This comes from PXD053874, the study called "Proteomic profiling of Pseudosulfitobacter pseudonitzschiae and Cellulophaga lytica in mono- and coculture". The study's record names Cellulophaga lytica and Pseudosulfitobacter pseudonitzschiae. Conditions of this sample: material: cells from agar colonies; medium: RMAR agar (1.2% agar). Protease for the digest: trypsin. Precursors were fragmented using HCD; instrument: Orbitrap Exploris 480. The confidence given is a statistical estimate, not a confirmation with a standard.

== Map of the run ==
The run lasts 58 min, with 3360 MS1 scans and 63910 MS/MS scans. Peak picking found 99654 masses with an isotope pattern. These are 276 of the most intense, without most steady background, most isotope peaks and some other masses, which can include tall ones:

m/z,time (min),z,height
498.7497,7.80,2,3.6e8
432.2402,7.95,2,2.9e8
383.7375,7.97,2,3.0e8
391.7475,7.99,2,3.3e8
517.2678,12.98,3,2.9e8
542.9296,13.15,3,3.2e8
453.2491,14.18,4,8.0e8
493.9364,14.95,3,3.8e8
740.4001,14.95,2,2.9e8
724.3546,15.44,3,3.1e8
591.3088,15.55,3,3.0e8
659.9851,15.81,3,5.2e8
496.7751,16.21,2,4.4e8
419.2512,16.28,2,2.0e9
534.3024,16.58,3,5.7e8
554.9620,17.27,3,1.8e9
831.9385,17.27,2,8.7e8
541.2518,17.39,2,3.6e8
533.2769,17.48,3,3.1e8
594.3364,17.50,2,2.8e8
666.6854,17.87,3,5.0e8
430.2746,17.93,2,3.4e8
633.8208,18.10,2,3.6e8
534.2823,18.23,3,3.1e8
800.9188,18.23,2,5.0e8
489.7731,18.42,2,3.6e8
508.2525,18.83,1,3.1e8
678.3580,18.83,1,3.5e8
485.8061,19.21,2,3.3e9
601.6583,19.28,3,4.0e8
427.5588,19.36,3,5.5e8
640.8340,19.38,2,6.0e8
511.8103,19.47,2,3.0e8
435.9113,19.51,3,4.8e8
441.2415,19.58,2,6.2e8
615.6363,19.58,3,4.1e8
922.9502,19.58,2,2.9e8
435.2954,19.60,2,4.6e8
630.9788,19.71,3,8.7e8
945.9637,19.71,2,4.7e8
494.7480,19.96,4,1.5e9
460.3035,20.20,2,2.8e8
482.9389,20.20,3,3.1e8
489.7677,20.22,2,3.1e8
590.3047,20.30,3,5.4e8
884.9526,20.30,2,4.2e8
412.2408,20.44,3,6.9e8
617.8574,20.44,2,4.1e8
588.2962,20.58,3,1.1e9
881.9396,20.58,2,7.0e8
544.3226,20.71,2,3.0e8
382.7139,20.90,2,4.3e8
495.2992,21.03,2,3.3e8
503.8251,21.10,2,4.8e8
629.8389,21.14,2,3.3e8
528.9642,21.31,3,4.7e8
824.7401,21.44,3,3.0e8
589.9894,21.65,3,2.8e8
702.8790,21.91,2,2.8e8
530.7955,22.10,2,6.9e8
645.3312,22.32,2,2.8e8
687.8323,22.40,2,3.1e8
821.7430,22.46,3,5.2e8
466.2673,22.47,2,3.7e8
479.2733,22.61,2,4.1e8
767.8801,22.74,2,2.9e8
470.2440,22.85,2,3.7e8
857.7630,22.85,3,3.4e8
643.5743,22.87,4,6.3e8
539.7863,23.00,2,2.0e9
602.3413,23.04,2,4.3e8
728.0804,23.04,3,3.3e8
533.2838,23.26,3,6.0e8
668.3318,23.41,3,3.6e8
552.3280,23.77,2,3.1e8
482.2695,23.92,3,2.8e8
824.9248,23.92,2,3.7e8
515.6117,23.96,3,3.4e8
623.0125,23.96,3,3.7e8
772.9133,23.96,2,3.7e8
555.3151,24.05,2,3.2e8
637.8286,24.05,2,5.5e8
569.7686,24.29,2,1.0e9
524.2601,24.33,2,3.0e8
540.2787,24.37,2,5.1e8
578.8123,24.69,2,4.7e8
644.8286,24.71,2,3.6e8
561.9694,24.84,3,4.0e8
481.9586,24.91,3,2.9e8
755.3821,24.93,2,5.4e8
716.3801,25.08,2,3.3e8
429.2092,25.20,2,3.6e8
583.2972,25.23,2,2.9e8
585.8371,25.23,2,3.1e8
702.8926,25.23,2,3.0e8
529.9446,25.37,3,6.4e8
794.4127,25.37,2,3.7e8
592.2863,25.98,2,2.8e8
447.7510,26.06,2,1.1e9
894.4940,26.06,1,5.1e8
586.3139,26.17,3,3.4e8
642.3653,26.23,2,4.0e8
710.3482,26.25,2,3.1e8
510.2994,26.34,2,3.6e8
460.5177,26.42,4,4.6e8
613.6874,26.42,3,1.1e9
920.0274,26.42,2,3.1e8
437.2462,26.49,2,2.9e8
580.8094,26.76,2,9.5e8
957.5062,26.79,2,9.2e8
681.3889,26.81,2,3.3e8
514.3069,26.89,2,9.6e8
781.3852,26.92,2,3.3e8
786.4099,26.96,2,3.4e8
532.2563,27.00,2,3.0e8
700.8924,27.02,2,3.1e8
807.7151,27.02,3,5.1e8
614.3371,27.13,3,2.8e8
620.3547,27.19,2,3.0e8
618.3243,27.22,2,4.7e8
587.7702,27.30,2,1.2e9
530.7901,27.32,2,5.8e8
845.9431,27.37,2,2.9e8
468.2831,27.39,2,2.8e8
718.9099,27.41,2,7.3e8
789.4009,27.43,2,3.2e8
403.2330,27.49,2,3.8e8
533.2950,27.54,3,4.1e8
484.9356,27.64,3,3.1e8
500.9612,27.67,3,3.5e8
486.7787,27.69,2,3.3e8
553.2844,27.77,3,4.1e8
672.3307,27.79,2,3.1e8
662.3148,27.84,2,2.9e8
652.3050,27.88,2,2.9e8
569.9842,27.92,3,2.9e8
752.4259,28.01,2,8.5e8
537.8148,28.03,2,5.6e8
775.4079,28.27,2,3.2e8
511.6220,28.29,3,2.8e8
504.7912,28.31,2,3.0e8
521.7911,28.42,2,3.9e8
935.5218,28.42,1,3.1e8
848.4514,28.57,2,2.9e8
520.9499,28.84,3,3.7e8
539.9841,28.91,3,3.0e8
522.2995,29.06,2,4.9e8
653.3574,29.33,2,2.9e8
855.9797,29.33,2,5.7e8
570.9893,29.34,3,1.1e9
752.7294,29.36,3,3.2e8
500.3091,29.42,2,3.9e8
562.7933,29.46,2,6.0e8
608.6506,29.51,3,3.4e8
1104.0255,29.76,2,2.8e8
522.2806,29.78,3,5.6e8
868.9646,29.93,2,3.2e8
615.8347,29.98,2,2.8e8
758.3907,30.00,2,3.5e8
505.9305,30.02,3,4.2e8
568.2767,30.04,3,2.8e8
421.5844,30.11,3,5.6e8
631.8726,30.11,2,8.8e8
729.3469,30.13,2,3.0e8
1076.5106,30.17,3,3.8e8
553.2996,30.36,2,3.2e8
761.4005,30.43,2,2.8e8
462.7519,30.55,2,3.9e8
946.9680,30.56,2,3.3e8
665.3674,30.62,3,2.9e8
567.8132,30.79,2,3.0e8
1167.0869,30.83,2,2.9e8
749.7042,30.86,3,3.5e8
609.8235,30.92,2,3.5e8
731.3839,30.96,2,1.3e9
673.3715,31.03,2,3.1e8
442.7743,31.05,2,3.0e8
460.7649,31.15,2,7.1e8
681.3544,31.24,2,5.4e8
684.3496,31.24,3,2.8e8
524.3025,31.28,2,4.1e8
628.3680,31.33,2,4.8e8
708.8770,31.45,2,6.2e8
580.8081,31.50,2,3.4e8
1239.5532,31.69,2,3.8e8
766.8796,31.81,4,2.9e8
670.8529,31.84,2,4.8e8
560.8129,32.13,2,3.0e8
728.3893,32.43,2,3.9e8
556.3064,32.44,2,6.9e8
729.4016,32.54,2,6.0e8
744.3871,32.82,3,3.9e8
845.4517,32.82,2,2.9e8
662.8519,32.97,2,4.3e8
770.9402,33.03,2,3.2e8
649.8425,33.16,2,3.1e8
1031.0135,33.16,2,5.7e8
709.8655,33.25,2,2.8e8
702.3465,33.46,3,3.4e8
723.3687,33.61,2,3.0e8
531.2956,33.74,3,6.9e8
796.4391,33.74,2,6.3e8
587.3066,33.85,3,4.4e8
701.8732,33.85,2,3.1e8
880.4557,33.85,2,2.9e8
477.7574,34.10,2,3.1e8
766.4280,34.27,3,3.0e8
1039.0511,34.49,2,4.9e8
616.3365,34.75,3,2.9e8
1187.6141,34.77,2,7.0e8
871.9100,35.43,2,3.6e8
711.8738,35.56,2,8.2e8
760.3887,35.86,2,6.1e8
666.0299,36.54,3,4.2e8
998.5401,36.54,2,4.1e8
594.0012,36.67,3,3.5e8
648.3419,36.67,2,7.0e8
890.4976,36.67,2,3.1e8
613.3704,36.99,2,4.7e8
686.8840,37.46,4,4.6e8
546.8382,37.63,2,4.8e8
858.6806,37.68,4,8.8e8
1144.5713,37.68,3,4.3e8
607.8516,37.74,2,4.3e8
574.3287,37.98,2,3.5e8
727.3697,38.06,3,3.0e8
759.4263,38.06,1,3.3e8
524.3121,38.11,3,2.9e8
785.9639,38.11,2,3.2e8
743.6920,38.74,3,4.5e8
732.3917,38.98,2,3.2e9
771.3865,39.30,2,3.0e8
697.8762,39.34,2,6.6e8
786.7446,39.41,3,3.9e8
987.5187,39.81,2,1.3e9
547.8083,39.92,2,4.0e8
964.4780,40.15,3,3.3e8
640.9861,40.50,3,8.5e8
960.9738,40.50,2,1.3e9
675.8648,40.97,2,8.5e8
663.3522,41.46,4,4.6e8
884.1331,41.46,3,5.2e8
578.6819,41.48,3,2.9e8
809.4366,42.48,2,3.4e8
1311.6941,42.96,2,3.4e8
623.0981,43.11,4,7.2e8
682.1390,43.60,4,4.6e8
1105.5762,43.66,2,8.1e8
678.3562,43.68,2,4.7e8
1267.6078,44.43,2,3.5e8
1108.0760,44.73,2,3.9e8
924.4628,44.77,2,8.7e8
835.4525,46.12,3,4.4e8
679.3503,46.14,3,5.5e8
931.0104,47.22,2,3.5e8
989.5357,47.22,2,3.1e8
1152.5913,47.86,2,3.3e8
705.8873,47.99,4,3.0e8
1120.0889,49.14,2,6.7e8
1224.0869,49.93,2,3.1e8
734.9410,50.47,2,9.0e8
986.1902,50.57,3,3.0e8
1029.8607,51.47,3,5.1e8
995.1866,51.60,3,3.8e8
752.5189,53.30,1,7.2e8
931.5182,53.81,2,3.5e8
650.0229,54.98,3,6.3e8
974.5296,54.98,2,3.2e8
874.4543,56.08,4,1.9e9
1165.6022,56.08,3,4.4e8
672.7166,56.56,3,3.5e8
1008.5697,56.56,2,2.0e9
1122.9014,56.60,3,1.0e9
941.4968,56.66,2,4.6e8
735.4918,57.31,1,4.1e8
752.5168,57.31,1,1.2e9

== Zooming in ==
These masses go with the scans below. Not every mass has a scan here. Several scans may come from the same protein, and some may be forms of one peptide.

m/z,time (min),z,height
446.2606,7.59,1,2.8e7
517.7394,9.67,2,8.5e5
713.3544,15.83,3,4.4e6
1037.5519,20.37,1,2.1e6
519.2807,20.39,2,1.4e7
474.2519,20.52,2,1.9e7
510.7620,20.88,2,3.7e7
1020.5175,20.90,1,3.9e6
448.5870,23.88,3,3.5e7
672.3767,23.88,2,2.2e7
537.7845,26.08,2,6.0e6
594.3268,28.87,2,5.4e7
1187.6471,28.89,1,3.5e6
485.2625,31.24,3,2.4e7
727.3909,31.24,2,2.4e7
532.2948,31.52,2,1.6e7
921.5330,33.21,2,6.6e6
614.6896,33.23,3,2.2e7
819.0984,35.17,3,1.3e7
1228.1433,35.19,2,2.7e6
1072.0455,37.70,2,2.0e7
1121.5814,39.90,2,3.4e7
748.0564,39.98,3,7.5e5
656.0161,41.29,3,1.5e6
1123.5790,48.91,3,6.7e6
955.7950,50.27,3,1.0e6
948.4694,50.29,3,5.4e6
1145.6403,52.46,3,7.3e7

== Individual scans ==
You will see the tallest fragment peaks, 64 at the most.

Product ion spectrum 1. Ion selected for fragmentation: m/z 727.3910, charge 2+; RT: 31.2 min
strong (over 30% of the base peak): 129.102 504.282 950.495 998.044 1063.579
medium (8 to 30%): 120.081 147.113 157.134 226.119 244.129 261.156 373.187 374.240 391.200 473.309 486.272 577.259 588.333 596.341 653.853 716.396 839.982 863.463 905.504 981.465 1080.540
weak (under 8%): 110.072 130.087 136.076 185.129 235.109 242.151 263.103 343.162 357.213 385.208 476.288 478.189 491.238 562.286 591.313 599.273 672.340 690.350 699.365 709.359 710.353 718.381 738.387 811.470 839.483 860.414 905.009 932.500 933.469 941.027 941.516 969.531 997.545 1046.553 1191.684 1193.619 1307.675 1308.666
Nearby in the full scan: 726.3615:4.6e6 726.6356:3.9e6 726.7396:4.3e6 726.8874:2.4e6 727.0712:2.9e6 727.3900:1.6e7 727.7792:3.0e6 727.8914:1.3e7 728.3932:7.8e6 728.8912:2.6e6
Peak annotations: 129.10 y1-H2O, 950.50 y8, 1063.58 y9, 504.28 b4, 596.34 y10 2+, 261.16 y2, 244.13 y2-NH3, 374.24 y3, 391.20 b3, 863.46 y7, 120.08 immonium F, 473.31 y4, 147.11 y1, 486.27 b4-H2O, 588.33 y5, 373.19 b3-H2O, 981.47 b8, 716.40 y6, 1080.54 b9, 653.85 y11 2+, 591.31 b5, 1193.62 b10, 1191.68 y10, 933.47 y8-NH3, 235.11 a2, 476.29 a4, 1046.55 y9-NH3, 718.38 prec-H2O 2+, 357.21 y3-NH3, 738.39 b6, 130.09 y1-NH3, 263.10 b2, 491.24 b8 2+, 699.37 y6-NH3, 343.16 QDV internal, 1307.68 b11
Proposed peptide: FDKISFQDVLNK
How sure: very strong

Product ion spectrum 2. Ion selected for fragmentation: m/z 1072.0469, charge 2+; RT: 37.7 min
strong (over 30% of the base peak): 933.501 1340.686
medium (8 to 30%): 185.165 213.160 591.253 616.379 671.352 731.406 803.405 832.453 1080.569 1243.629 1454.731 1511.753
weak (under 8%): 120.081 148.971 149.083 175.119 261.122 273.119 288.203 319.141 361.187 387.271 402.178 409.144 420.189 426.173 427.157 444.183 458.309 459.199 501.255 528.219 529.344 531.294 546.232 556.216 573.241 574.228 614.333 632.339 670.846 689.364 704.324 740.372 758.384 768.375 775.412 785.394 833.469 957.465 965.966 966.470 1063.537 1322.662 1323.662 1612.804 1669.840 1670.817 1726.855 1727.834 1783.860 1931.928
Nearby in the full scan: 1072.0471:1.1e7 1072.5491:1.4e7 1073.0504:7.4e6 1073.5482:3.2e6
Peak annotations: 1340.69 y12, 933.50 y9, 1080.57 y10, 616.38 y6, 832.45 y8, 213.16 b2, 185.17 a2, 1511.75 y14, 803.41 b9, 671.35 b8-H2O, 1243.63 y11, 1454.73 y13, 731.41 y7, 288.20 y2, 670.85 y12 2+, 966.47 y19 2+ isotope, 785.39 b9-H2O, 175.12 y1, 458.31 y4, 120.08 immonium F, 387.27 y3, 1783.86 y18, 965.97 y19 2+, 1612.80 y15, 957.47 y19-NH3 2+, 614.33 b7-H2O, 689.36 b8, 529.34 y5, 632.34 b7, 531.29 b6, 1323.66 y12-NH3, 273.12 TGN internal, 775.41 a9, 319.14 FGGG internal, 261.12 PY internal, 1726.86 y17
Proposed peptide: VIFGGGTGNPYFTTDSAAVLR
How sure: very strong

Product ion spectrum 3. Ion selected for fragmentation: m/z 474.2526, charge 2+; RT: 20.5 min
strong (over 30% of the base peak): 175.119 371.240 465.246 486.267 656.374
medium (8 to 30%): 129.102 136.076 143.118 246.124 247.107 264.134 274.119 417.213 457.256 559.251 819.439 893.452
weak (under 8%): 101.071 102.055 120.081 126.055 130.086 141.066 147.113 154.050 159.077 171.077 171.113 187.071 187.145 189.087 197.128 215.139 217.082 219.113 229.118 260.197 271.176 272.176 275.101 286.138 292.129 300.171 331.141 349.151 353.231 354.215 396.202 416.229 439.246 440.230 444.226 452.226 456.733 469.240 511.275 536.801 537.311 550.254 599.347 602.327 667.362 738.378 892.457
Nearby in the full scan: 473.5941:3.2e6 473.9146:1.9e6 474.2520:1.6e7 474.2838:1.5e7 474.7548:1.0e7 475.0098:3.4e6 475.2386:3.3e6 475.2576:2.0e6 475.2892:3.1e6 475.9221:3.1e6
Peak annotations: 371.24 y3, 656.37 y6, 465.25 prec-H2O 2+, 486.27 y4, 175.12 y1, 559.25 b5-H2O, 143.12 GI-CO internal, 264.13 a2, 274.12 b2-H2O, 819.44 y7, 136.08 immonium Y, 275.10 b2-NH3, 599.35 y5, 444.23 b4-H2O, 101.07 a1, 171.11 GI internal, 286.14 GID internal, 354.22 y3-NH3, 292.13 b2, 331.14 b3-H2O, 353.23 y3-H2O, 469.24 y4-NH3, 197.13 PV internal, 229.12 ID internal, 349.15 b3
Proposed peptide: QYGIDPVR
How sure: very strong

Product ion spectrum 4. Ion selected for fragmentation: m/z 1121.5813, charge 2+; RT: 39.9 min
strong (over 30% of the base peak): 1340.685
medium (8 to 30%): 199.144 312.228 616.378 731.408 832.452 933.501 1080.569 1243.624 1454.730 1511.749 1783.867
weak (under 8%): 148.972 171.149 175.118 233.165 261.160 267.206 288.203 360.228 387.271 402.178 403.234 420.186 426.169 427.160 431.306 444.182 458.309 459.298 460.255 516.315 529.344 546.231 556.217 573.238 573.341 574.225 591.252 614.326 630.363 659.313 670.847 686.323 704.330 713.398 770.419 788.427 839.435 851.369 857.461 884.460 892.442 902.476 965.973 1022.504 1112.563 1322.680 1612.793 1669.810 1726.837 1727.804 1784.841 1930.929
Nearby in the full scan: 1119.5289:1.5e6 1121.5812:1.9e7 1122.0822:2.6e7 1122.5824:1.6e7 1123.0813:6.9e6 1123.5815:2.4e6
Against scan 2, the neutral mass is about 99.07 Da heavier. Recurring here: scan 2's y11, y12, y12 2+, y13, y15, y17, y18 and y19 2+. Moved by the same mass: scan 2's b2 to 312.23 (b3 here), b6 to 630.36 (b7 here), b7 to 731.41 (b8 here), b8 to 788.43 (b9 here), b9 to 902.48 (b10 here).
Peak annotations: 1340.69 y12, 933.50 y9, 1080.57 y10, 199.14 b2, 1511.75 b15, 312.23 b3, 1783.87 y18, 616.38 y6, 832.45 y8, 1454.73 y13, 731.41 b8, 1243.62 y11, 902.48 b10, 1726.84 y17, 288.20 y2, 1784.84 b18, 171.15 a2, 670.85 y12 2+, 1612.79 y15, 387.27 y3, 1930.93 y19, 965.97 y19 2+, 175.12 y1, 458.31 y4, 1669.81 y16, 884.46 b10-H2O, 770.42 b9-H2O, 529.34 y5, 459.30 b4, 630.36 b7, 788.43 b9, 713.40 b8-H2O, 892.44 y18 2+, 233.17 IF-CO internal, 1022.50 y20 2+, 573.34 b6, 1112.56 prec-H2O 2+, 516.32 b5, 261.16 IF internal, 360.23 VIF internal, 1322.68 y12-H2O
Proposed peptide: VVIFGGGTGNPYFTTDSAAVLR
How sure: very strong

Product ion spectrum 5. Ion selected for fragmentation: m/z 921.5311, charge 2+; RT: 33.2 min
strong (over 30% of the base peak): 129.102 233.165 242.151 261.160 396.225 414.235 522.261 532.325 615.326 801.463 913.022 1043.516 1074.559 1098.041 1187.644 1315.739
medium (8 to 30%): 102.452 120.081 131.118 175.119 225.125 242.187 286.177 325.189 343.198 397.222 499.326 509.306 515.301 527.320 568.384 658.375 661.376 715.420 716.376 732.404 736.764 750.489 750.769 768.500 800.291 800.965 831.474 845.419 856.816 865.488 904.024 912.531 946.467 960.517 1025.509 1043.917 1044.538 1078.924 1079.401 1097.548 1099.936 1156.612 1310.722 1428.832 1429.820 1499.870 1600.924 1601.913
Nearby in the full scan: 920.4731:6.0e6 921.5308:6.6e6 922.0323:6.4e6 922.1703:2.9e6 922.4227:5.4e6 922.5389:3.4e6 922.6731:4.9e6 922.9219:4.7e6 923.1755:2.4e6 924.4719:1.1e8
Peak annotations: 1187.64 y10, 1074.56 y9, 1315.74 y11, 532.33 y4, 261.16 FI internal, 233.17 FI-CO internal, 414.24 b4, 242.15 b2, 913.02 prec-NH3 2+, 396.23 b4-H2O, 801.46 y14 2+ isotope, 768.50 b7, 343.20 b3, 732.40 y6, 1428.83 y12, 658.38 y11 2+, 527.32 b5, 831.47 y7, 960.52 y8, 800.97 y14 2+, 120.08 immonium F, 912.53 prec-H2O 2+, 175.12 y1, 325.19 b3-H2O, 286.18 TAI internal, 509.31 b5-H2O, 750.49 b7-H2O, 515.30 y4-NH3, 499.33 a5, 242.19 IK internal, 1499.87 y13, 225.13 b2-NH3
Proposed peptide: LQTAIKINEVAEPFIR
How sure: very strong

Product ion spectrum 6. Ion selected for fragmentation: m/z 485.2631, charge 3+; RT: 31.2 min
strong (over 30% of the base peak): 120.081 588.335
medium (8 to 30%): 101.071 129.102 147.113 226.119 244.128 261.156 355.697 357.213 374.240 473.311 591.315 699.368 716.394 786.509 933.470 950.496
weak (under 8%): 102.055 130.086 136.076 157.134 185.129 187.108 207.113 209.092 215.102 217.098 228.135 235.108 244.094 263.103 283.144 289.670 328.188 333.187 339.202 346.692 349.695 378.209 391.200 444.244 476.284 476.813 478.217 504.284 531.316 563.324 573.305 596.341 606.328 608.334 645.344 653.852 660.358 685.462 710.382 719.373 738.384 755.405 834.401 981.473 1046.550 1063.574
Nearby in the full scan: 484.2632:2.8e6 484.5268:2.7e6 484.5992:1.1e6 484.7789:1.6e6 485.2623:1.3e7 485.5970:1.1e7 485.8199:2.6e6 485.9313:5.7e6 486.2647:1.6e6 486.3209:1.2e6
The same neutral mass as scan 1, in a different charge state and at about the same time. Shared peaks include that scan's y3, y4, y5, y6, y8, y9, y10 2+ and y11 2+.
Peak annotations: 120.08 immonium F, 588.34 y5, 129.10 y1-H2O, 374.24 y3, 261.16 y2, 699.37 y6-NH3, 591.32 b5, 244.13 y2-NH3, 473.31 y4, 950.50 y8, 716.39 y6, 101.07 immonium Q, 357.21 y3-NH3, 147.11 y1, 933.47 y8-NH3, 235.11 a2, 653.85 y11 2+, 504.28 b4, 645.34 y11-NH3 2+, 215.10 DV internal, 573.31 b5-H2O, 738.38 b6, 1063.57 y9, 981.47 b8, 263.10 b2, 187.11 DV-CO internal, 391.20 b3, 130.09 y1-NH3, 1046.55 y9-NH3, 596.34 y10 2+, 328.19 DVL internal, 228.14 LN internal, 349.70 y6-H2O 2+, 444.24 DKIS internal, 476.28 a4, 244.09 QD internal
Proposed peptide: FDKISFQDVLNK
How sure: very strong

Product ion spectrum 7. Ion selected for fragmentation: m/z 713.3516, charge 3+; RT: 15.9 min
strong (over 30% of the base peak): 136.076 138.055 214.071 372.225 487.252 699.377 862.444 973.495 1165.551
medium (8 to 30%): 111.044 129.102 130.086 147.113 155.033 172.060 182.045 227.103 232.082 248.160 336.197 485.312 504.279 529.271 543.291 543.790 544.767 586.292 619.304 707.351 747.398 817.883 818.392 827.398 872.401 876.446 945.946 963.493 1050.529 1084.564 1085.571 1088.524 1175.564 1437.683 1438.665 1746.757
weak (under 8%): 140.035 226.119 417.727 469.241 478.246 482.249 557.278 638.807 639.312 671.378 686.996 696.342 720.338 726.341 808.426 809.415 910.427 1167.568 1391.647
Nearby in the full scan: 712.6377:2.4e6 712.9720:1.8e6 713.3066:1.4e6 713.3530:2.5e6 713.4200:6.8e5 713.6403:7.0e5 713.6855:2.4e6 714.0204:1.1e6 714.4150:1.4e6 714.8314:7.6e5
Peak annotations: 487.25 y9 2+, 1165.55 b11, 699.38 b7, 973.50 y9, 136.08 immonium Y, 862.44 b8, 147.11 y1, 129.10 y1-H2O, 707.35 prec-H2O 3+, 248.16 y2, 747.40 y7, 619.30 y6, 529.27 b5, 876.45 y8, 504.28 y5, 1175.56 y11, 586.29 b6, 130.09 y1-NH3, 945.95 b18 2+, 1088.52 y10, 817.88 b15 2+, 1050.53 b10, 227.10 PE internal, 963.49 b9, 544.77 y10 2+, 482.25 b9 2+, 639.31 y12 2+ isotope, 1391.65 b13, 910.43 b17 2+, 720.34 y13 2+, 478.25 y9-H2O 2+, 638.81 y12 2+
Proposed peptide: GTRVDGIYTSDPEKDANATK
How sure: very strong

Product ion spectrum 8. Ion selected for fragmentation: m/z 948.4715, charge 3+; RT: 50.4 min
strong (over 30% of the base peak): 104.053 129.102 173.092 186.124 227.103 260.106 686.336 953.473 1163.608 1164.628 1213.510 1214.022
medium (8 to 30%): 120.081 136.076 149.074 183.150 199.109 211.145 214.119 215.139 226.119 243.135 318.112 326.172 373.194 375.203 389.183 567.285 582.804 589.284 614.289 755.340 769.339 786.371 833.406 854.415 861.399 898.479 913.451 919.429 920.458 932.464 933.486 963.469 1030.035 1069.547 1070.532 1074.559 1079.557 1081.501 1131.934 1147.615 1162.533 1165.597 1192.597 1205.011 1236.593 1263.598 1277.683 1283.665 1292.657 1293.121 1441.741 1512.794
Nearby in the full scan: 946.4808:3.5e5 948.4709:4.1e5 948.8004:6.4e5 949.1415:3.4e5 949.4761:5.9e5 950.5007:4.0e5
Peak annotations: 1163.61 y10, 173.09 y3-NH3 2+, 104.05 immonium M, 129.10 y1-H2O, 953.47 y8, 120.08 immonium F, 854.42 y7, 755.34 y6, 932.46 y16 2+
Proposed peptide: VMDTTAFTLSQENELPIVVFDMNTK
How sure: weak

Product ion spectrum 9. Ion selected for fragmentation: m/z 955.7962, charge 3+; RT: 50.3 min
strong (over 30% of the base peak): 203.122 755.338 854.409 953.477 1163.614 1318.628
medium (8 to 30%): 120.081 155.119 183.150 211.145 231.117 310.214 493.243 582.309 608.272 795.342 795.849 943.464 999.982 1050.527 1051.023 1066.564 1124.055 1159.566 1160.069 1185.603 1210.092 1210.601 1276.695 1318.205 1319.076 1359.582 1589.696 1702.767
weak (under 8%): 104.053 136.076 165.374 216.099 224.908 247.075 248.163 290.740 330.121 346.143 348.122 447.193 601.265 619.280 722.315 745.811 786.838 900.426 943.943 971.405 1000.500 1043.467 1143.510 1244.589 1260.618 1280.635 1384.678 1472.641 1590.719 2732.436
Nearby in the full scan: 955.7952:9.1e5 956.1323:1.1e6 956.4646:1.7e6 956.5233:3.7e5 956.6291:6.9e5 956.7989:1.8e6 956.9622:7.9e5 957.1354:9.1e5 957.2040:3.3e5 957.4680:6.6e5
Peak annotations: 1163.61 y10, 203.12 a2, 953.48 y8, 755.34 y6, 854.41 y7, 582.31 y10 2+, 1160.07 y20 2+ isotope, 211.15 LP internal, 183.15 LP-CO internal, 1124.06 y19 2+, 608.27 y5, 1051.02 y18 2+ isotope, 231.12 b2, 493.24 y4, 1210.60 y21 2+ isotope, 1702.77 b15, 1589.70 b14, 310.21 PIV internal, 943.46 y16 2+, 1159.57 y20 2+, 1066.56 y9, 1050.53 y18 2+, 1276.70 y11, 1210.09 y21 2+, 999.98 y17 2+, 120.08 immonium F, 346.14 b3, 619.28 b6, 601.27 b6-H2O, 447.19 b4, 216.10 SQ internal, 248.16 y2, 1260.62 y22 2+, 247.08 MD internal, 348.12 MDT internal, 104.05 immonium M
Proposed peptide: VMDTTAFTLSQENELPIVVFDMNTK with a sodium ion in place of a proton (+21.982 Da) (unlocalised)
How sure: strong

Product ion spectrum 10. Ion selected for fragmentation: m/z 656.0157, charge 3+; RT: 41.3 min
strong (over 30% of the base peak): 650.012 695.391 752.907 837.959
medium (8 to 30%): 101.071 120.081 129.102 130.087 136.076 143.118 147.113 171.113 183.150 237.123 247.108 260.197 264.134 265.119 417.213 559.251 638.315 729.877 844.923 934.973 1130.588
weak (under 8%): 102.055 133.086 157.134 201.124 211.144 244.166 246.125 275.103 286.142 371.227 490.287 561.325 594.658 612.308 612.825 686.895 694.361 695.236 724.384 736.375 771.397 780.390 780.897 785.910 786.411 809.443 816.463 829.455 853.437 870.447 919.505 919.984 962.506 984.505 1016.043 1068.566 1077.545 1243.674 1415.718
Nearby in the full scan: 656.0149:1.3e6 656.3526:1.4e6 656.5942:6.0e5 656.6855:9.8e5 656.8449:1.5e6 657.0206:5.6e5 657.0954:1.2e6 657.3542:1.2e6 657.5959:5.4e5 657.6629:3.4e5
Peak annotations: 695.39 y12 2+, 650.01 prec-H2O 3+, 752.91 y13 2+, 837.96 y15 2+, 559.25 b5-H2O, 129.10 y1-H2O, 264.13 a2, 260.20 y2, 136.08 immonium Y, 147.11 y1, 844.92 b15-H2O 2+, 143.12 GI-CO internal, 130.09 y1-NH3, 729.88 b13-H2O 2+, 171.11 GI internal, 101.07 a1, 102.06 immonium E, 724.38 y6, 694.36 b12-H2O 2+, 275.10 b2-NH3, 612.83 b11-H2O 2+, 286.14 GID internal, 490.29 y4, 809.44 y14 2+, 853.44 y7, 780.90 b14-NH3 2+, 561.33 y5, 371.23 y3-H2O, 829.46 y15-NH3 2+, 780.39 b14-H2O 2+
Proposed peptide: QYGIDPVRLAEYATEIK
How sure: very strong

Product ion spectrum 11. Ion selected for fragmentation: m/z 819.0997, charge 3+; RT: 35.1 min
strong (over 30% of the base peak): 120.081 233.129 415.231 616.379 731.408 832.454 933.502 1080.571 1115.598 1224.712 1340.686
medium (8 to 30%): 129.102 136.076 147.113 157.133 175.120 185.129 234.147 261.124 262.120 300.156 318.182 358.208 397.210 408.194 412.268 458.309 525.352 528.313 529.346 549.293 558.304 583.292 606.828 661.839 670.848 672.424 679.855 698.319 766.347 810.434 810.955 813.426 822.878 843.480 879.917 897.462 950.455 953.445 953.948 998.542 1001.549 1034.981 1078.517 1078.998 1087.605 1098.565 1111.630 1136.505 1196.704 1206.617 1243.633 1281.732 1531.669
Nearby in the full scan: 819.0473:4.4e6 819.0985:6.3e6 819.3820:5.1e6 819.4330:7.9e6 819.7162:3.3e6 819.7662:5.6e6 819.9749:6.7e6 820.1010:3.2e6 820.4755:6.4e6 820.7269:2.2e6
Compared with scan 4, the neutral mass is about 213.13 Da heavier. Shared peaks include that scan's y5, y6, y8, y9, y10, y11, y12 and y12 2+. Moved by the same mass: scan 4's b2 to 412.27 (b4 here), b3 to 525.35 (b5 here), b4 to 672.42 (b6 here), b7 to 843.48 (b9 here), b9 to 1001.55 (b11 here).
Peak annotations: 933.50 y9, 1115.60 b12, 1080.57 y10, 832.45 y8, 731.41 y7, 616.38 y6, 1340.69 y12, 233.13 PY-CO internal, 120.08 immonium F, 670.85 y12 2+, 525.35 b5, 1001.55 b11, 261.12 PY internal, 558.30 b12 2+, 136.08 immonium Y, 1243.63 y11, 672.42 b6, 843.48 b9, 606.83 b13 2+, 318.18 IFG internal, 1087.61 a12, 529.35 y5, 175.12 y1, 412.27 b4, 458.31 y4, 813.43 prec-NH3 3+, 262.12 FGG internal, 549.29 b12-H2O 2+, 661.84 y12-H2O 2+, 679.86 b14-NH3 2+, 1098.57 b12-NH3, 408.19 PYF internal
Proposed peptide: GRVVIFGGGTGNPYFTTDSAAVLR
How sure: very strong
Probably co-isolated: RIPNEFIGALIGPGGK, 2+, precursor 819.97. Ions: 147.11 y1, 358.21 y4, 415.23 y5, 528.31 y6, 998.54 b9, 1111.63 b10, 1224.71 b11, 1281.73 b12

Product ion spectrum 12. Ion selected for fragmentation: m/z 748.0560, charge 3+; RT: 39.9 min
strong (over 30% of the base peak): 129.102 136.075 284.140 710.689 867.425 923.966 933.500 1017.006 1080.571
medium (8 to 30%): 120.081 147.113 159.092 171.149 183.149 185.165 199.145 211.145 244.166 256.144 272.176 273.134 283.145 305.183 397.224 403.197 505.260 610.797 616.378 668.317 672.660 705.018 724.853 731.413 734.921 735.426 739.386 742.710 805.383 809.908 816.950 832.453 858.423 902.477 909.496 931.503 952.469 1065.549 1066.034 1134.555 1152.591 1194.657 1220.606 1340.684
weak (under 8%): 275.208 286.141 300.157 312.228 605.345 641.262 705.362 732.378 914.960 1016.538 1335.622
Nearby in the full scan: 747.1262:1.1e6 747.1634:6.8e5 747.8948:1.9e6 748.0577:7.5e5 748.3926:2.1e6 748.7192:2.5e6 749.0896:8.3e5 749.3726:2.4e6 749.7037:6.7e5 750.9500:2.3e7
Same neutral mass as scan 4, in a different charge state and at about the same time. Recurring here: scan 4's b3, b8, b10, y6, y8, y9, y10 and y12.
Peak annotations: 136.08 immonium Y, 933.50 y9, 1080.57 y10, 120.08 immonium F, 199.15 b2, 902.48 b10, 731.41 b8, 832.45 y8, 171.15 a2, 616.38 y6, 1340.68 y12, 312.23 b3
Proposed peptide: VVIFGGGTGNPYFTTDSAAVLR
How sure: strong

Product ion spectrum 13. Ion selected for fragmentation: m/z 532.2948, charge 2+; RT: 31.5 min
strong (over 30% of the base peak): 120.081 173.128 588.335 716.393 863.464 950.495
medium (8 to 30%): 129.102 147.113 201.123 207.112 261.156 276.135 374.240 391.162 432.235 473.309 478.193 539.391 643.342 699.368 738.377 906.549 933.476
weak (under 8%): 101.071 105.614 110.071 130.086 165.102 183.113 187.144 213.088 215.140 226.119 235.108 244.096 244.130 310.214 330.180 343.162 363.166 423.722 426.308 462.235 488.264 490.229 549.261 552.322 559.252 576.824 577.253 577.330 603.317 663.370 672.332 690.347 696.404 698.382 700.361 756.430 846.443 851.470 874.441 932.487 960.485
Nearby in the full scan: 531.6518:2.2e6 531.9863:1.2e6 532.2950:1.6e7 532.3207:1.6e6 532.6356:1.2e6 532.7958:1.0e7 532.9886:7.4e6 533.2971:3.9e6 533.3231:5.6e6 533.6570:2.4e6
Relative to scan 1, this peptide measures about 390.19 Da lighter. Shared peaks include scan 1's y1, y2, y3, y4, y5, y6, y7 and y8. Shifted by that mass: that scan's b5 to 201.12 (b2 here), b9 to 690.35 (b6 here).
Peak annotations: 950.50 y8, 120.08 immonium F, 863.46 y7, 588.34 y5, 716.39 y6, 173.13 a2, 201.12 b2, 374.24 y3, 261.16 y2, 699.37 y6-NH3, 129.10 y1-H2O, 473.31 y4, 207.11 SF-CO internal, 276.14 FQ internal, 147.11 y1, 432.24 y7 2+, 478.19 SFQD internal, 933.48 y8-NH3, 391.16 FQD internal, 932.49 y8-H2O, 183.11 b2-H2O, 490.23 FQDV internal, 343.16 QDV internal, 130.09 y1-NH3, 698.38 y6-H2O, 690.35 b6, 330.18 b3-H2O, 244.13 y2-NH3, 235.11 SF internal, 423.72 y7-NH3 2+, 846.44 y7-NH3, 672.33 b6-H2O, 101.07 immonium Q, 363.17 SFQ internal
Proposed peptide: ISFQDVLNK
How sure: very strong
Probably co-isolated: KALILLADGTIFHGK, 3+, precursor 532.99. Ions: 426.31 b4, 488.26 y4, 539.39 b5, 874.44 y8

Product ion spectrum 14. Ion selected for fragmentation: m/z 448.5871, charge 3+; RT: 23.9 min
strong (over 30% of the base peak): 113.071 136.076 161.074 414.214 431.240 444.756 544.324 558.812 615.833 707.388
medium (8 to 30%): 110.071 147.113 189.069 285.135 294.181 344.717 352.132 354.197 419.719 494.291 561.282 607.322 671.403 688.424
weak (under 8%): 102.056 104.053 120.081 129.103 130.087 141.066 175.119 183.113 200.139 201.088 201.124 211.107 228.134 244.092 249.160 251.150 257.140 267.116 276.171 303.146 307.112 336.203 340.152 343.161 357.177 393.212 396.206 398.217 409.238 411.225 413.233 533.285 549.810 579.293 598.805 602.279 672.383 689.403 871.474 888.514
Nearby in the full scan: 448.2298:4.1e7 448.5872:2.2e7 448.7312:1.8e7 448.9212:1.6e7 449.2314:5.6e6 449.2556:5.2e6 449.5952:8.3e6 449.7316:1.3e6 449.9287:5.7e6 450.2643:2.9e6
Peak annotations: 615.83 y10 2+, 558.81 y9 2+, 444.76 y7 2+, 344.72 y5 2+, 494.29 y8 2+, 607.32 y10-NH3 2+, 688.42 y5, 671.40 y5-NH3, 228.13 b2, 175.12 y1, 549.81 y9-H2O 2+, 211.11 b2-NH3, 871.47 y7-NH3, 409.24 y6 2+, 357.18 b3, 343.16 NEV internal, 888.51 y7, 336.20 y5-NH3 2+, 120.08 immonium F, 200.14 a2, 340.15 b3-NH3, 102.06 immonium E
Proposed peptide: INEVAEPFIRR
How sure: very strong
Probably co-isolated: GMYLHFK, 2+, precursor 448.23. Ions: 147.11 y1, 189.07 b2, 294.18 y2, 352.13 b3, 431.24 y3, 544.32 y4, 602.28 b5, 707.39 y5

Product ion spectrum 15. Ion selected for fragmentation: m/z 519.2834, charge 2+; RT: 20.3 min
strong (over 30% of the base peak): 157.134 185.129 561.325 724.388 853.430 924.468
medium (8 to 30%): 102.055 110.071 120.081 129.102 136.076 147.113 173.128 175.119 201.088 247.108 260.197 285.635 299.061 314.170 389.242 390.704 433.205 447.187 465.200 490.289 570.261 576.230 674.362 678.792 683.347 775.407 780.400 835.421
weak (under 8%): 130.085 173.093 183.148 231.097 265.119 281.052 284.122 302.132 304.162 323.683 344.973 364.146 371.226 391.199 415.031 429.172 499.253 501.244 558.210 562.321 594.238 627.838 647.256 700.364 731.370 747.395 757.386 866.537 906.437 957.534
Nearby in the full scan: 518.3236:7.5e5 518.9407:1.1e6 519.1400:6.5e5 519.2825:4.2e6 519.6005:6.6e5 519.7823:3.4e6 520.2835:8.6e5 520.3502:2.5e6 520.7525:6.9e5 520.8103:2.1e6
Relative to scan 10, the neutral mass is about 928.47 Da lighter. Shared peaks include scan 10's y1, y2, y4, y5, y6 and y7.
Peak annotations: 853.43 y7, 157.13 a2, 924.47 y8, 185.13 b2, 724.39 y6, 561.33 y5, 490.29 y4, 129.10 y1-H2O, 260.20 y2, 835.42 y7-H2O, 136.08 immonium Y, 147.11 y1, 314.17 b3, 465.20 EYAT internal, 389.24 y3, 102.06 immonium E, 201.09 AE internal, 231.10 TE internal, 173.09 AT internal, 130.09 y1-NH3, 302.13 ATE internal, 284.12 ATE-H2O internal, 371.23 y3-H2O
Proposed peptide: LAEYATEIK
How sure: strong

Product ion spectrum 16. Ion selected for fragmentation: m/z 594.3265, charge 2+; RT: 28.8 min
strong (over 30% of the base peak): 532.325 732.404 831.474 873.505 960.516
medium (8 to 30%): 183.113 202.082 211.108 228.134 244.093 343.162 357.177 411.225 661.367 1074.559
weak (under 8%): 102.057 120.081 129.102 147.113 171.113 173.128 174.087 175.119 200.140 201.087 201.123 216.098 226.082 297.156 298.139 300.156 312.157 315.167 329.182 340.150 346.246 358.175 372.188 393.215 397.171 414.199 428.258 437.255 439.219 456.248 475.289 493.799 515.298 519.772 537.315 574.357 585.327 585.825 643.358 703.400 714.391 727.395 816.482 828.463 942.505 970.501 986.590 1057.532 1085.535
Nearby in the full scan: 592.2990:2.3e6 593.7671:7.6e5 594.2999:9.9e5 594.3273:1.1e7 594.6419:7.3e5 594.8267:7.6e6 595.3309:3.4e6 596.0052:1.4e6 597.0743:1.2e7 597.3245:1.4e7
Compared with scan 14, the neutral mass is about 156.10 Da lighter. The peaks in common include that scan's b2, b3 and y1. Moved by the same mass: scan 14's y5 to 532.33 (y4 here), y7 to 732.40 (y6 here).
Peak annotations: 732.40 y6, 532.33 y4, 960.52 y8, 831.47 y7, 357.18 b3, 228.13 b2, 1074.56 y9, 661.37 y5, 244.09 NE internal, 211.11 b2-NH3, 343.16 NEV internal, 340.15 b3-NH3, 515.30 y4-NH3, 175.12 y1, 200.14 a2, 216.10 NE-CO internal, 942.51 y8-H2O, 226.08 NE-H2O internal, 298.14 AEP internal, 643.36 y5-H2O, 1057.53 y9-NH3, 439.22 b4-NH3, 414.20 NEVA internal, 714.39 y6-H2O, 456.25 b4, 171.11 VA internal, 329.18 a3, 120.08 immonium F, 300.16 EVA internal, 102.06 immonium E, 201.09 AE internal
Proposed peptide: INEVAEPFIR
How sure: very strong

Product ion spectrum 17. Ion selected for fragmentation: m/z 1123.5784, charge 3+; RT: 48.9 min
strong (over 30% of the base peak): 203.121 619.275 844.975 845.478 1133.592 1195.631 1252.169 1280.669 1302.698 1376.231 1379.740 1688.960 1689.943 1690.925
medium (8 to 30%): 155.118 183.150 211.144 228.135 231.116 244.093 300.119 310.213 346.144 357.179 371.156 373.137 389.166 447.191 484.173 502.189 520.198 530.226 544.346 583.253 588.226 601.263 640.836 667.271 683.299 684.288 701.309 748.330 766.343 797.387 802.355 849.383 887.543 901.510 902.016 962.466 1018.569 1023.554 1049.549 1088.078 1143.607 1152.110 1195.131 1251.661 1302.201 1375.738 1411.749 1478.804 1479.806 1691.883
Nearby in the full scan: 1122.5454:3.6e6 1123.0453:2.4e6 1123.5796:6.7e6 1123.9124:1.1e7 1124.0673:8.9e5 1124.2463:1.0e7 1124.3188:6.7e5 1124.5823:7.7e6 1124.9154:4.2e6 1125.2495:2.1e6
Relative to scan 9, this peptide measures about 503.35 Da heavier. The peaks in common include that scan's b2, b3, b4 and b6. Moved by the same mass, divided by the ion's charge: that scan's y16 2+ to 1195.13 (y21 2+ here), y17 2+ to 1251.66 (y22 2+ here), y18 2+ to 1302.20 (y23 2+ here), y19 2+ to 1375.74 (y24 2+ here).
Peak annotations: 1688.96 y15, 1195.63 y21 2+ isotope, 845.48 y15 2+ isotope, 1280.67 y11, 844.98 y15 2+, 1379.74 y12, 1252.17 y22 2+ isotope, 619.28 b6, 203.12 a2, 1133.59 y10, 1018.57 y9, 1195.13 y21 2+, 601.26 b6-H2O, 346.14 b3, 1479.81 y13 isotope, 1478.80 y13, 544.35 y5, 530.23 b5-H2O, 310.21 PIV internal, 766.34 b7, 1302.20 y23 2+, 849.38 b8-H2O, 447.19 b4, 231.12 b2, 211.14 LP internal, 1251.66 y22 2+, 902.02 y16 2+ isotope, 1375.74 y24 2+, 748.33 b7-H2O, 640.84 y11 2+, 244.09 EN internal, 373.14 ENE internal, 887.54 y8, 389.17 DTTA internal, 183.15 LP-CO internal, 962.47 b9-H2O, 357.18 NEL internal, 901.51 y16 2+, 228.14 NL internal
Proposed peptide: VMDTTAFTLSQENELPIVVFDMNTKGNLLK
How sure: very strong

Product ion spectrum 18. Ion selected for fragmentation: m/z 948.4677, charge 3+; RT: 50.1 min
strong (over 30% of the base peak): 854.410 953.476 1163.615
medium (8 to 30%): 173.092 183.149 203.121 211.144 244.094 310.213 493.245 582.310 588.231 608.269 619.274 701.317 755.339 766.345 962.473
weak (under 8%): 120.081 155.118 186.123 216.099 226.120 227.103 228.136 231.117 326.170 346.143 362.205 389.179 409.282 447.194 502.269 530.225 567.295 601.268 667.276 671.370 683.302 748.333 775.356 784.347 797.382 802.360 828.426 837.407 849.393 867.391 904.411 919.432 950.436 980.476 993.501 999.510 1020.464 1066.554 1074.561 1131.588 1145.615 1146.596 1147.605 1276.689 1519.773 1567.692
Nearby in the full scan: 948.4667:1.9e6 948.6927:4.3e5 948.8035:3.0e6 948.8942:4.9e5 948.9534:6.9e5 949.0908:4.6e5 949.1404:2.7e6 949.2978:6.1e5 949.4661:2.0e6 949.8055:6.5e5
Against scan 9, this peptide measures about 21.99 Da lighter. Recurring here: that scan's y5, y6, y7, y8, y9, y10, y10 2+ and y11. Moved by the same mass: scan 9's b14 to 1567.69.
Peak annotations: 1163.62 y10, 953.48 y8, 854.41 y7, 755.34 y6, 211.14 LP internal, 183.15 LP-CO internal, 582.31 y10 2+, 310.21 PIV internal, 608.27 y5, 173.09 y3-NH3 2+, 766.35 b7, 619.27 b6, 203.12 a2, 493.25 y4, 244.09 EN internal, 962.47 b9-H2O, 601.27 b6-H2O, 120.08 immonium F, 1276.69 y11, 409.28 PIVV internal, 346.14 b3, 748.33 b7-H2O, 1066.55 y9, 867.39 b8, 362.21 y3, 216.10 SQ internal, 447.19 b4, 1519.77 y13, 1147.61 y10-NH3 isotope, 1145.62 y10-H2O, 530.23 b5-H2O, 980.48 b9, 1567.69 b14, 231.12 b2, 1146.60 y10-NH3
Proposed peptide: VMDTTAFTLSQENELPIVVFDMNTK
How sure: very strong

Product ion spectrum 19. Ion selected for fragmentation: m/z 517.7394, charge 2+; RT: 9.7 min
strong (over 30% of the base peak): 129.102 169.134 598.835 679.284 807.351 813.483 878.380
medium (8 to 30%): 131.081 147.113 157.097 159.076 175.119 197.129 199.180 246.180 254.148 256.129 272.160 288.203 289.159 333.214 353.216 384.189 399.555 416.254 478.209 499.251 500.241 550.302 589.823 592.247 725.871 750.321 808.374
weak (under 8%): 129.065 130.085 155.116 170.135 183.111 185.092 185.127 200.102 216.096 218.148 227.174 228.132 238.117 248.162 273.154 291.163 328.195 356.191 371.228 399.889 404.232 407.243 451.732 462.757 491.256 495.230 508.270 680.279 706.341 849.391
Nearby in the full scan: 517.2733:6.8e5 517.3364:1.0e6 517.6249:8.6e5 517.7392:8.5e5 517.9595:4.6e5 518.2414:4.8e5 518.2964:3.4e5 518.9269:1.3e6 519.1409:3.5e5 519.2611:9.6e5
Peak annotations: 129.10 a2, 807.35 y8, 878.38 y9, 679.28 y6, 157.10 b2, 175.12 y1, 478.21 y4, 592.25 y5, 750.32 y7, 200.10 AGA internal, 228.13 b3, 356.19 b5, 216.10 GAS internal
Proposed peptide: GVAGASNGMDR
How sure: very strong

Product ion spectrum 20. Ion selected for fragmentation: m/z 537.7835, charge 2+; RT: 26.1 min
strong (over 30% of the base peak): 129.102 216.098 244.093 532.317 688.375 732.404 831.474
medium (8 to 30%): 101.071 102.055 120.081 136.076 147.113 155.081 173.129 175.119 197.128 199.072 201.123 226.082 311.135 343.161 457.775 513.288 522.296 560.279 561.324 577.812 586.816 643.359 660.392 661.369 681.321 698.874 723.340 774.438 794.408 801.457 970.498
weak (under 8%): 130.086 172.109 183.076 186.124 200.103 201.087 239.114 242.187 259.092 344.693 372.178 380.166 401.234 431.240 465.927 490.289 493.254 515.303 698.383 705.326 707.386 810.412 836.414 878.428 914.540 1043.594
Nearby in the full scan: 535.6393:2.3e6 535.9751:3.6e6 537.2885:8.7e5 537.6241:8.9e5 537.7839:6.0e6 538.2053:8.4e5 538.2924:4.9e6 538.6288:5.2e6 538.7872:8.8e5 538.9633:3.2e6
Relative to scan 16, the neutral mass is about 113.09 Da lighter. Shared peaks include that scan's y1, y5, y6 and y7. Moved by the same mass: scan 16's b3 to 244.09 (b2 here), b4 to 343.16 (b3 here).
Peak annotations: 732.40 y6, 831.47 y7, 244.09 b2, 216.10 a2, 643.36 y5-H2O, 661.37 y5, 343.16 b3, 102.06 immonium E, 226.08 b2-H2O, 175.12 y1, 120.08 immonium F, 515.30 y4-NH3, 183.08 AE-H2O internal, 201.09 AE internal
Proposed peptide: NEVAEPFIR
How sure: very strong

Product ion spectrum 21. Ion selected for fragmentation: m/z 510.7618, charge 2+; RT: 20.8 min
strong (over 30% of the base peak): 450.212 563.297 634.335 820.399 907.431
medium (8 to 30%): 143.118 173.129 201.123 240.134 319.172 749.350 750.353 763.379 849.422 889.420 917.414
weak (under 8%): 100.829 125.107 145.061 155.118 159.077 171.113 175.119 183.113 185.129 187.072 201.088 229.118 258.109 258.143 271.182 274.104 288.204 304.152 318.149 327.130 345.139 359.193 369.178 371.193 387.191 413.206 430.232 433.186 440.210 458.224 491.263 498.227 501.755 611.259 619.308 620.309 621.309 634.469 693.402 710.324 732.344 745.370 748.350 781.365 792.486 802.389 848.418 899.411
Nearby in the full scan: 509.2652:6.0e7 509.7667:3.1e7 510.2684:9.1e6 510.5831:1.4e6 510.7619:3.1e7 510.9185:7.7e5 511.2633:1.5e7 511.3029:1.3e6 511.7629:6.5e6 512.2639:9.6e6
Peak annotations: 820.40 y8, 907.43 y9, 634.34 y6, 450.21 y4, 563.30 y5, 173.13 a2, 201.12 b2, 319.17 y3, 763.38 y7, 889.42 y9-H2O, 240.13 b3-H2O, 274.10 SGE internal, 187.07 GE internal, 345.14 SGEA internal, 258.11 GEA internal, 175.12 y1, 458.22 b5, 359.19 a4, 440.21 b5-H2O, 433.19 y4-NH3, 145.06 SG internal, 201.09 EA internal, 183.11 b2-H2O, 387.19 b4, 802.39 y8-H2O, 159.08 GE-CO internal, 371.19 GEAL internal, 501.76 prec-H2O 2+, 258.14 b3, 430.23 a5, 369.18 b4-H2O, 185.13 AL internal, 745.37 y7-H2O
Proposed peptide: LSGEALMGSR
How sure: very strong

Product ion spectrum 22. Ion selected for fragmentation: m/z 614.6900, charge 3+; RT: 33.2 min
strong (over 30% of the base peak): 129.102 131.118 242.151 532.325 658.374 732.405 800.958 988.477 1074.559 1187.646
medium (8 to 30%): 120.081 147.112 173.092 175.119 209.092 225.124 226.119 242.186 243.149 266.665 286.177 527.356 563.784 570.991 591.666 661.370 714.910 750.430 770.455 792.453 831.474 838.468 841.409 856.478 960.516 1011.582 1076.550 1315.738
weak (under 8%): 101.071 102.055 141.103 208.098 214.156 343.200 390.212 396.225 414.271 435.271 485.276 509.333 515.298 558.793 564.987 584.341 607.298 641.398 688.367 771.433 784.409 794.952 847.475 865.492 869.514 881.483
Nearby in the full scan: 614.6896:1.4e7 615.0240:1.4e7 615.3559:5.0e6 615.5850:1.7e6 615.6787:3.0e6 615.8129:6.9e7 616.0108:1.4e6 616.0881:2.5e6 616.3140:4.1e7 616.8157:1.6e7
Same neutral mass as scan 5, at another charge and at about the same time. Shared peaks include scan 5's y6, y7, y8, y9, y10, y11, y11 2+ and y14 2+.
Peak annotations: 732.41 y6, 532.33 y4, 800.96 y14 2+, 1074.56 y9, 242.15 b2, 1187.65 y10, 658.37 y11 2+, 831.47 y7, 661.37 y5, 225.12 b2-NH3, 960.52 y8, 856.48 y15-NH3 2+, 1011.58 b9, 714.91 y12 2+, 266.67 y4 2+, 1315.74 y11, 175.12 y1, 792.45 y14-NH3 2+, 750.43 y13 2+, 242.19 IK internal, 286.18 TAI internal, 173.09 TA internal, 120.08 immonium F, 102.06 immonium E, 343.20 b3, 214.16 a2, 515.30 y4-NH3, 485.28 KINE internal, 414.27 TAIK internal, 396.23 b4-H2O, 435.27 y3, 101.07 immonium Q
Proposed peptide: LQTAIKINEVAEPFIR
How sure: very strong

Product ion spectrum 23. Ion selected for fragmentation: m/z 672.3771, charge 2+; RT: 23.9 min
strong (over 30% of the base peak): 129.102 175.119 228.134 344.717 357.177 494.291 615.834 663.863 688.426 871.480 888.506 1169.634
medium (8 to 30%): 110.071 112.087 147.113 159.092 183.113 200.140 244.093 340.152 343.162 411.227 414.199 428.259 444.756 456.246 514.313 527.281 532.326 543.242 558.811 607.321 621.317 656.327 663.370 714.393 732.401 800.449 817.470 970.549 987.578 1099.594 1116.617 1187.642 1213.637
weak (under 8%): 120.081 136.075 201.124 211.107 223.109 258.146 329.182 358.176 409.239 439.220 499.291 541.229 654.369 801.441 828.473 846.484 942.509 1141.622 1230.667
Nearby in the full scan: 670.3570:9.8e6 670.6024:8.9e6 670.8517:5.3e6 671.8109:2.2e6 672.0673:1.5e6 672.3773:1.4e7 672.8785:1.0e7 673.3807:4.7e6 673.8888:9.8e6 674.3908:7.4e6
The same neutral mass as scan 14, at another charge and at about the same time. Shared peaks include scan 14's y5, y5 2+, y6 2+, y7, y7 2+, y8 2+, y9 2+ and y10 2+.
Peak annotations: 688.43 y5, 357.18 b3, 494.29 y8 2+, 175.12 y1, 615.83 y10 2+, 871.48 y7-NH3, 228.13 b2, 888.51 y7, 344.72 y5 2+, 663.86 prec-NH3 2+, 1169.63 b10, 558.81 y9 2+, 970.55 y8-NH3, 244.09 NE internal, 800.45 y6-NH3, 663.37 prec-H2O 2+, 1099.59 y9-NH3, 987.58 y8, 817.47 y6, 343.16 NEV internal, 1116.62 y9, 456.25 b4, 340.15 b3-NH3, 1213.64 y10-NH3, 414.20 NEVA internal, 514.31 PFIR internal, 444.76 y7 2+, 607.32 y10-NH3 2+, 656.33 b6, 112.09 immonium R-NH3, 200.14 a2, 527.28 b5, 211.11 b2-NH3, 439.22 b4-NH3, 409.24 y6 2+, 329.18 a3, 499.29 a5, 1230.67 y10, 120.08 immonium F
Proposed peptide: INEVAEPFIRR
How sure: very strong

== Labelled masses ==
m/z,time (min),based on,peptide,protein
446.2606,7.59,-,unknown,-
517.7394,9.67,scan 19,GVAGASNGMDR,pyrH
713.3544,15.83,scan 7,GTRVDGIYTSDPEKDANATK,pyrH
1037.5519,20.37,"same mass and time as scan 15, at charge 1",LAEYATEIK,pyrH
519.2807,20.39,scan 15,LAEYATEIK,pyrH
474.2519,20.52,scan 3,QYGIDPVR,pyrH
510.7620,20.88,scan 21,LSGEALMGSR,pyrH
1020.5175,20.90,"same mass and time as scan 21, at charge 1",LSGEALMGSR,pyrH
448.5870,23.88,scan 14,INEVAEPFIRR,pyrH
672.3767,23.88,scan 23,INEVAEPFIRR,pyrH
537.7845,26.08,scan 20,NEVAEPFIR,pyrH
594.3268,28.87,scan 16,INEVAEPFIR,pyrH
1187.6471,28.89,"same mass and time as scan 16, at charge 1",INEVAEPFIR,pyrH
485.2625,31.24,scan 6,FDKISFQDVLNK,pyrH
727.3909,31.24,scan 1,FDKISFQDVLNK,pyrH
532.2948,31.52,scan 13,ISFQDVLNK,pyrH
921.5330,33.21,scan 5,LQTAIKINEVAEPFIR,pyrH
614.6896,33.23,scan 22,LQTAIKINEVAEPFIR,pyrH
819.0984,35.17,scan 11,GRVVIFGGGTGNPYFTTDSAAVLR,pyrH
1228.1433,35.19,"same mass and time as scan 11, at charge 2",GRVVIFGGGTGNPYFTTDSAAVLR,pyrH
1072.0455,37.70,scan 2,VIFGGGTGNPYFTTDSAAVLR,pyrH
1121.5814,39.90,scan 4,VVIFGGGTGNPYFTTDSAAVLR,pyrH
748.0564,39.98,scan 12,VVIFGGGTGNPYFTTDSAAVLR,pyrH
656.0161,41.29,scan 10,QYGIDPVRLAEYATEIK,pyrH
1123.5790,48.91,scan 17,VMDTTAFTLSQENELPIVVFDMNTKGNLLK,pyrH
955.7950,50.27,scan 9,"VMDTTAFTLSQENELPIVVFDMNTK plus a sodium ion in place of a proton (+21.982 Da), site not determined",pyrH
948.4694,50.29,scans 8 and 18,VMDTTAFTLSQENELPIVVFDMNTK,pyrH
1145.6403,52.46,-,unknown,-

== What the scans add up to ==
- Scans 1, 2, 3, 4, 5, 6, 7, 9, 10, 11, 12, 13, 14, 15, 16, 17, 18, 19, 20, 21, 22 and 23: 17 peptides of Uridylate kinase (pyrH, F0RC26). These scans cover residues 10-36, 57-67, 98-114, 123-146, 158-189 and 193-222 of its 235 residues. Scan 8 may belong here too.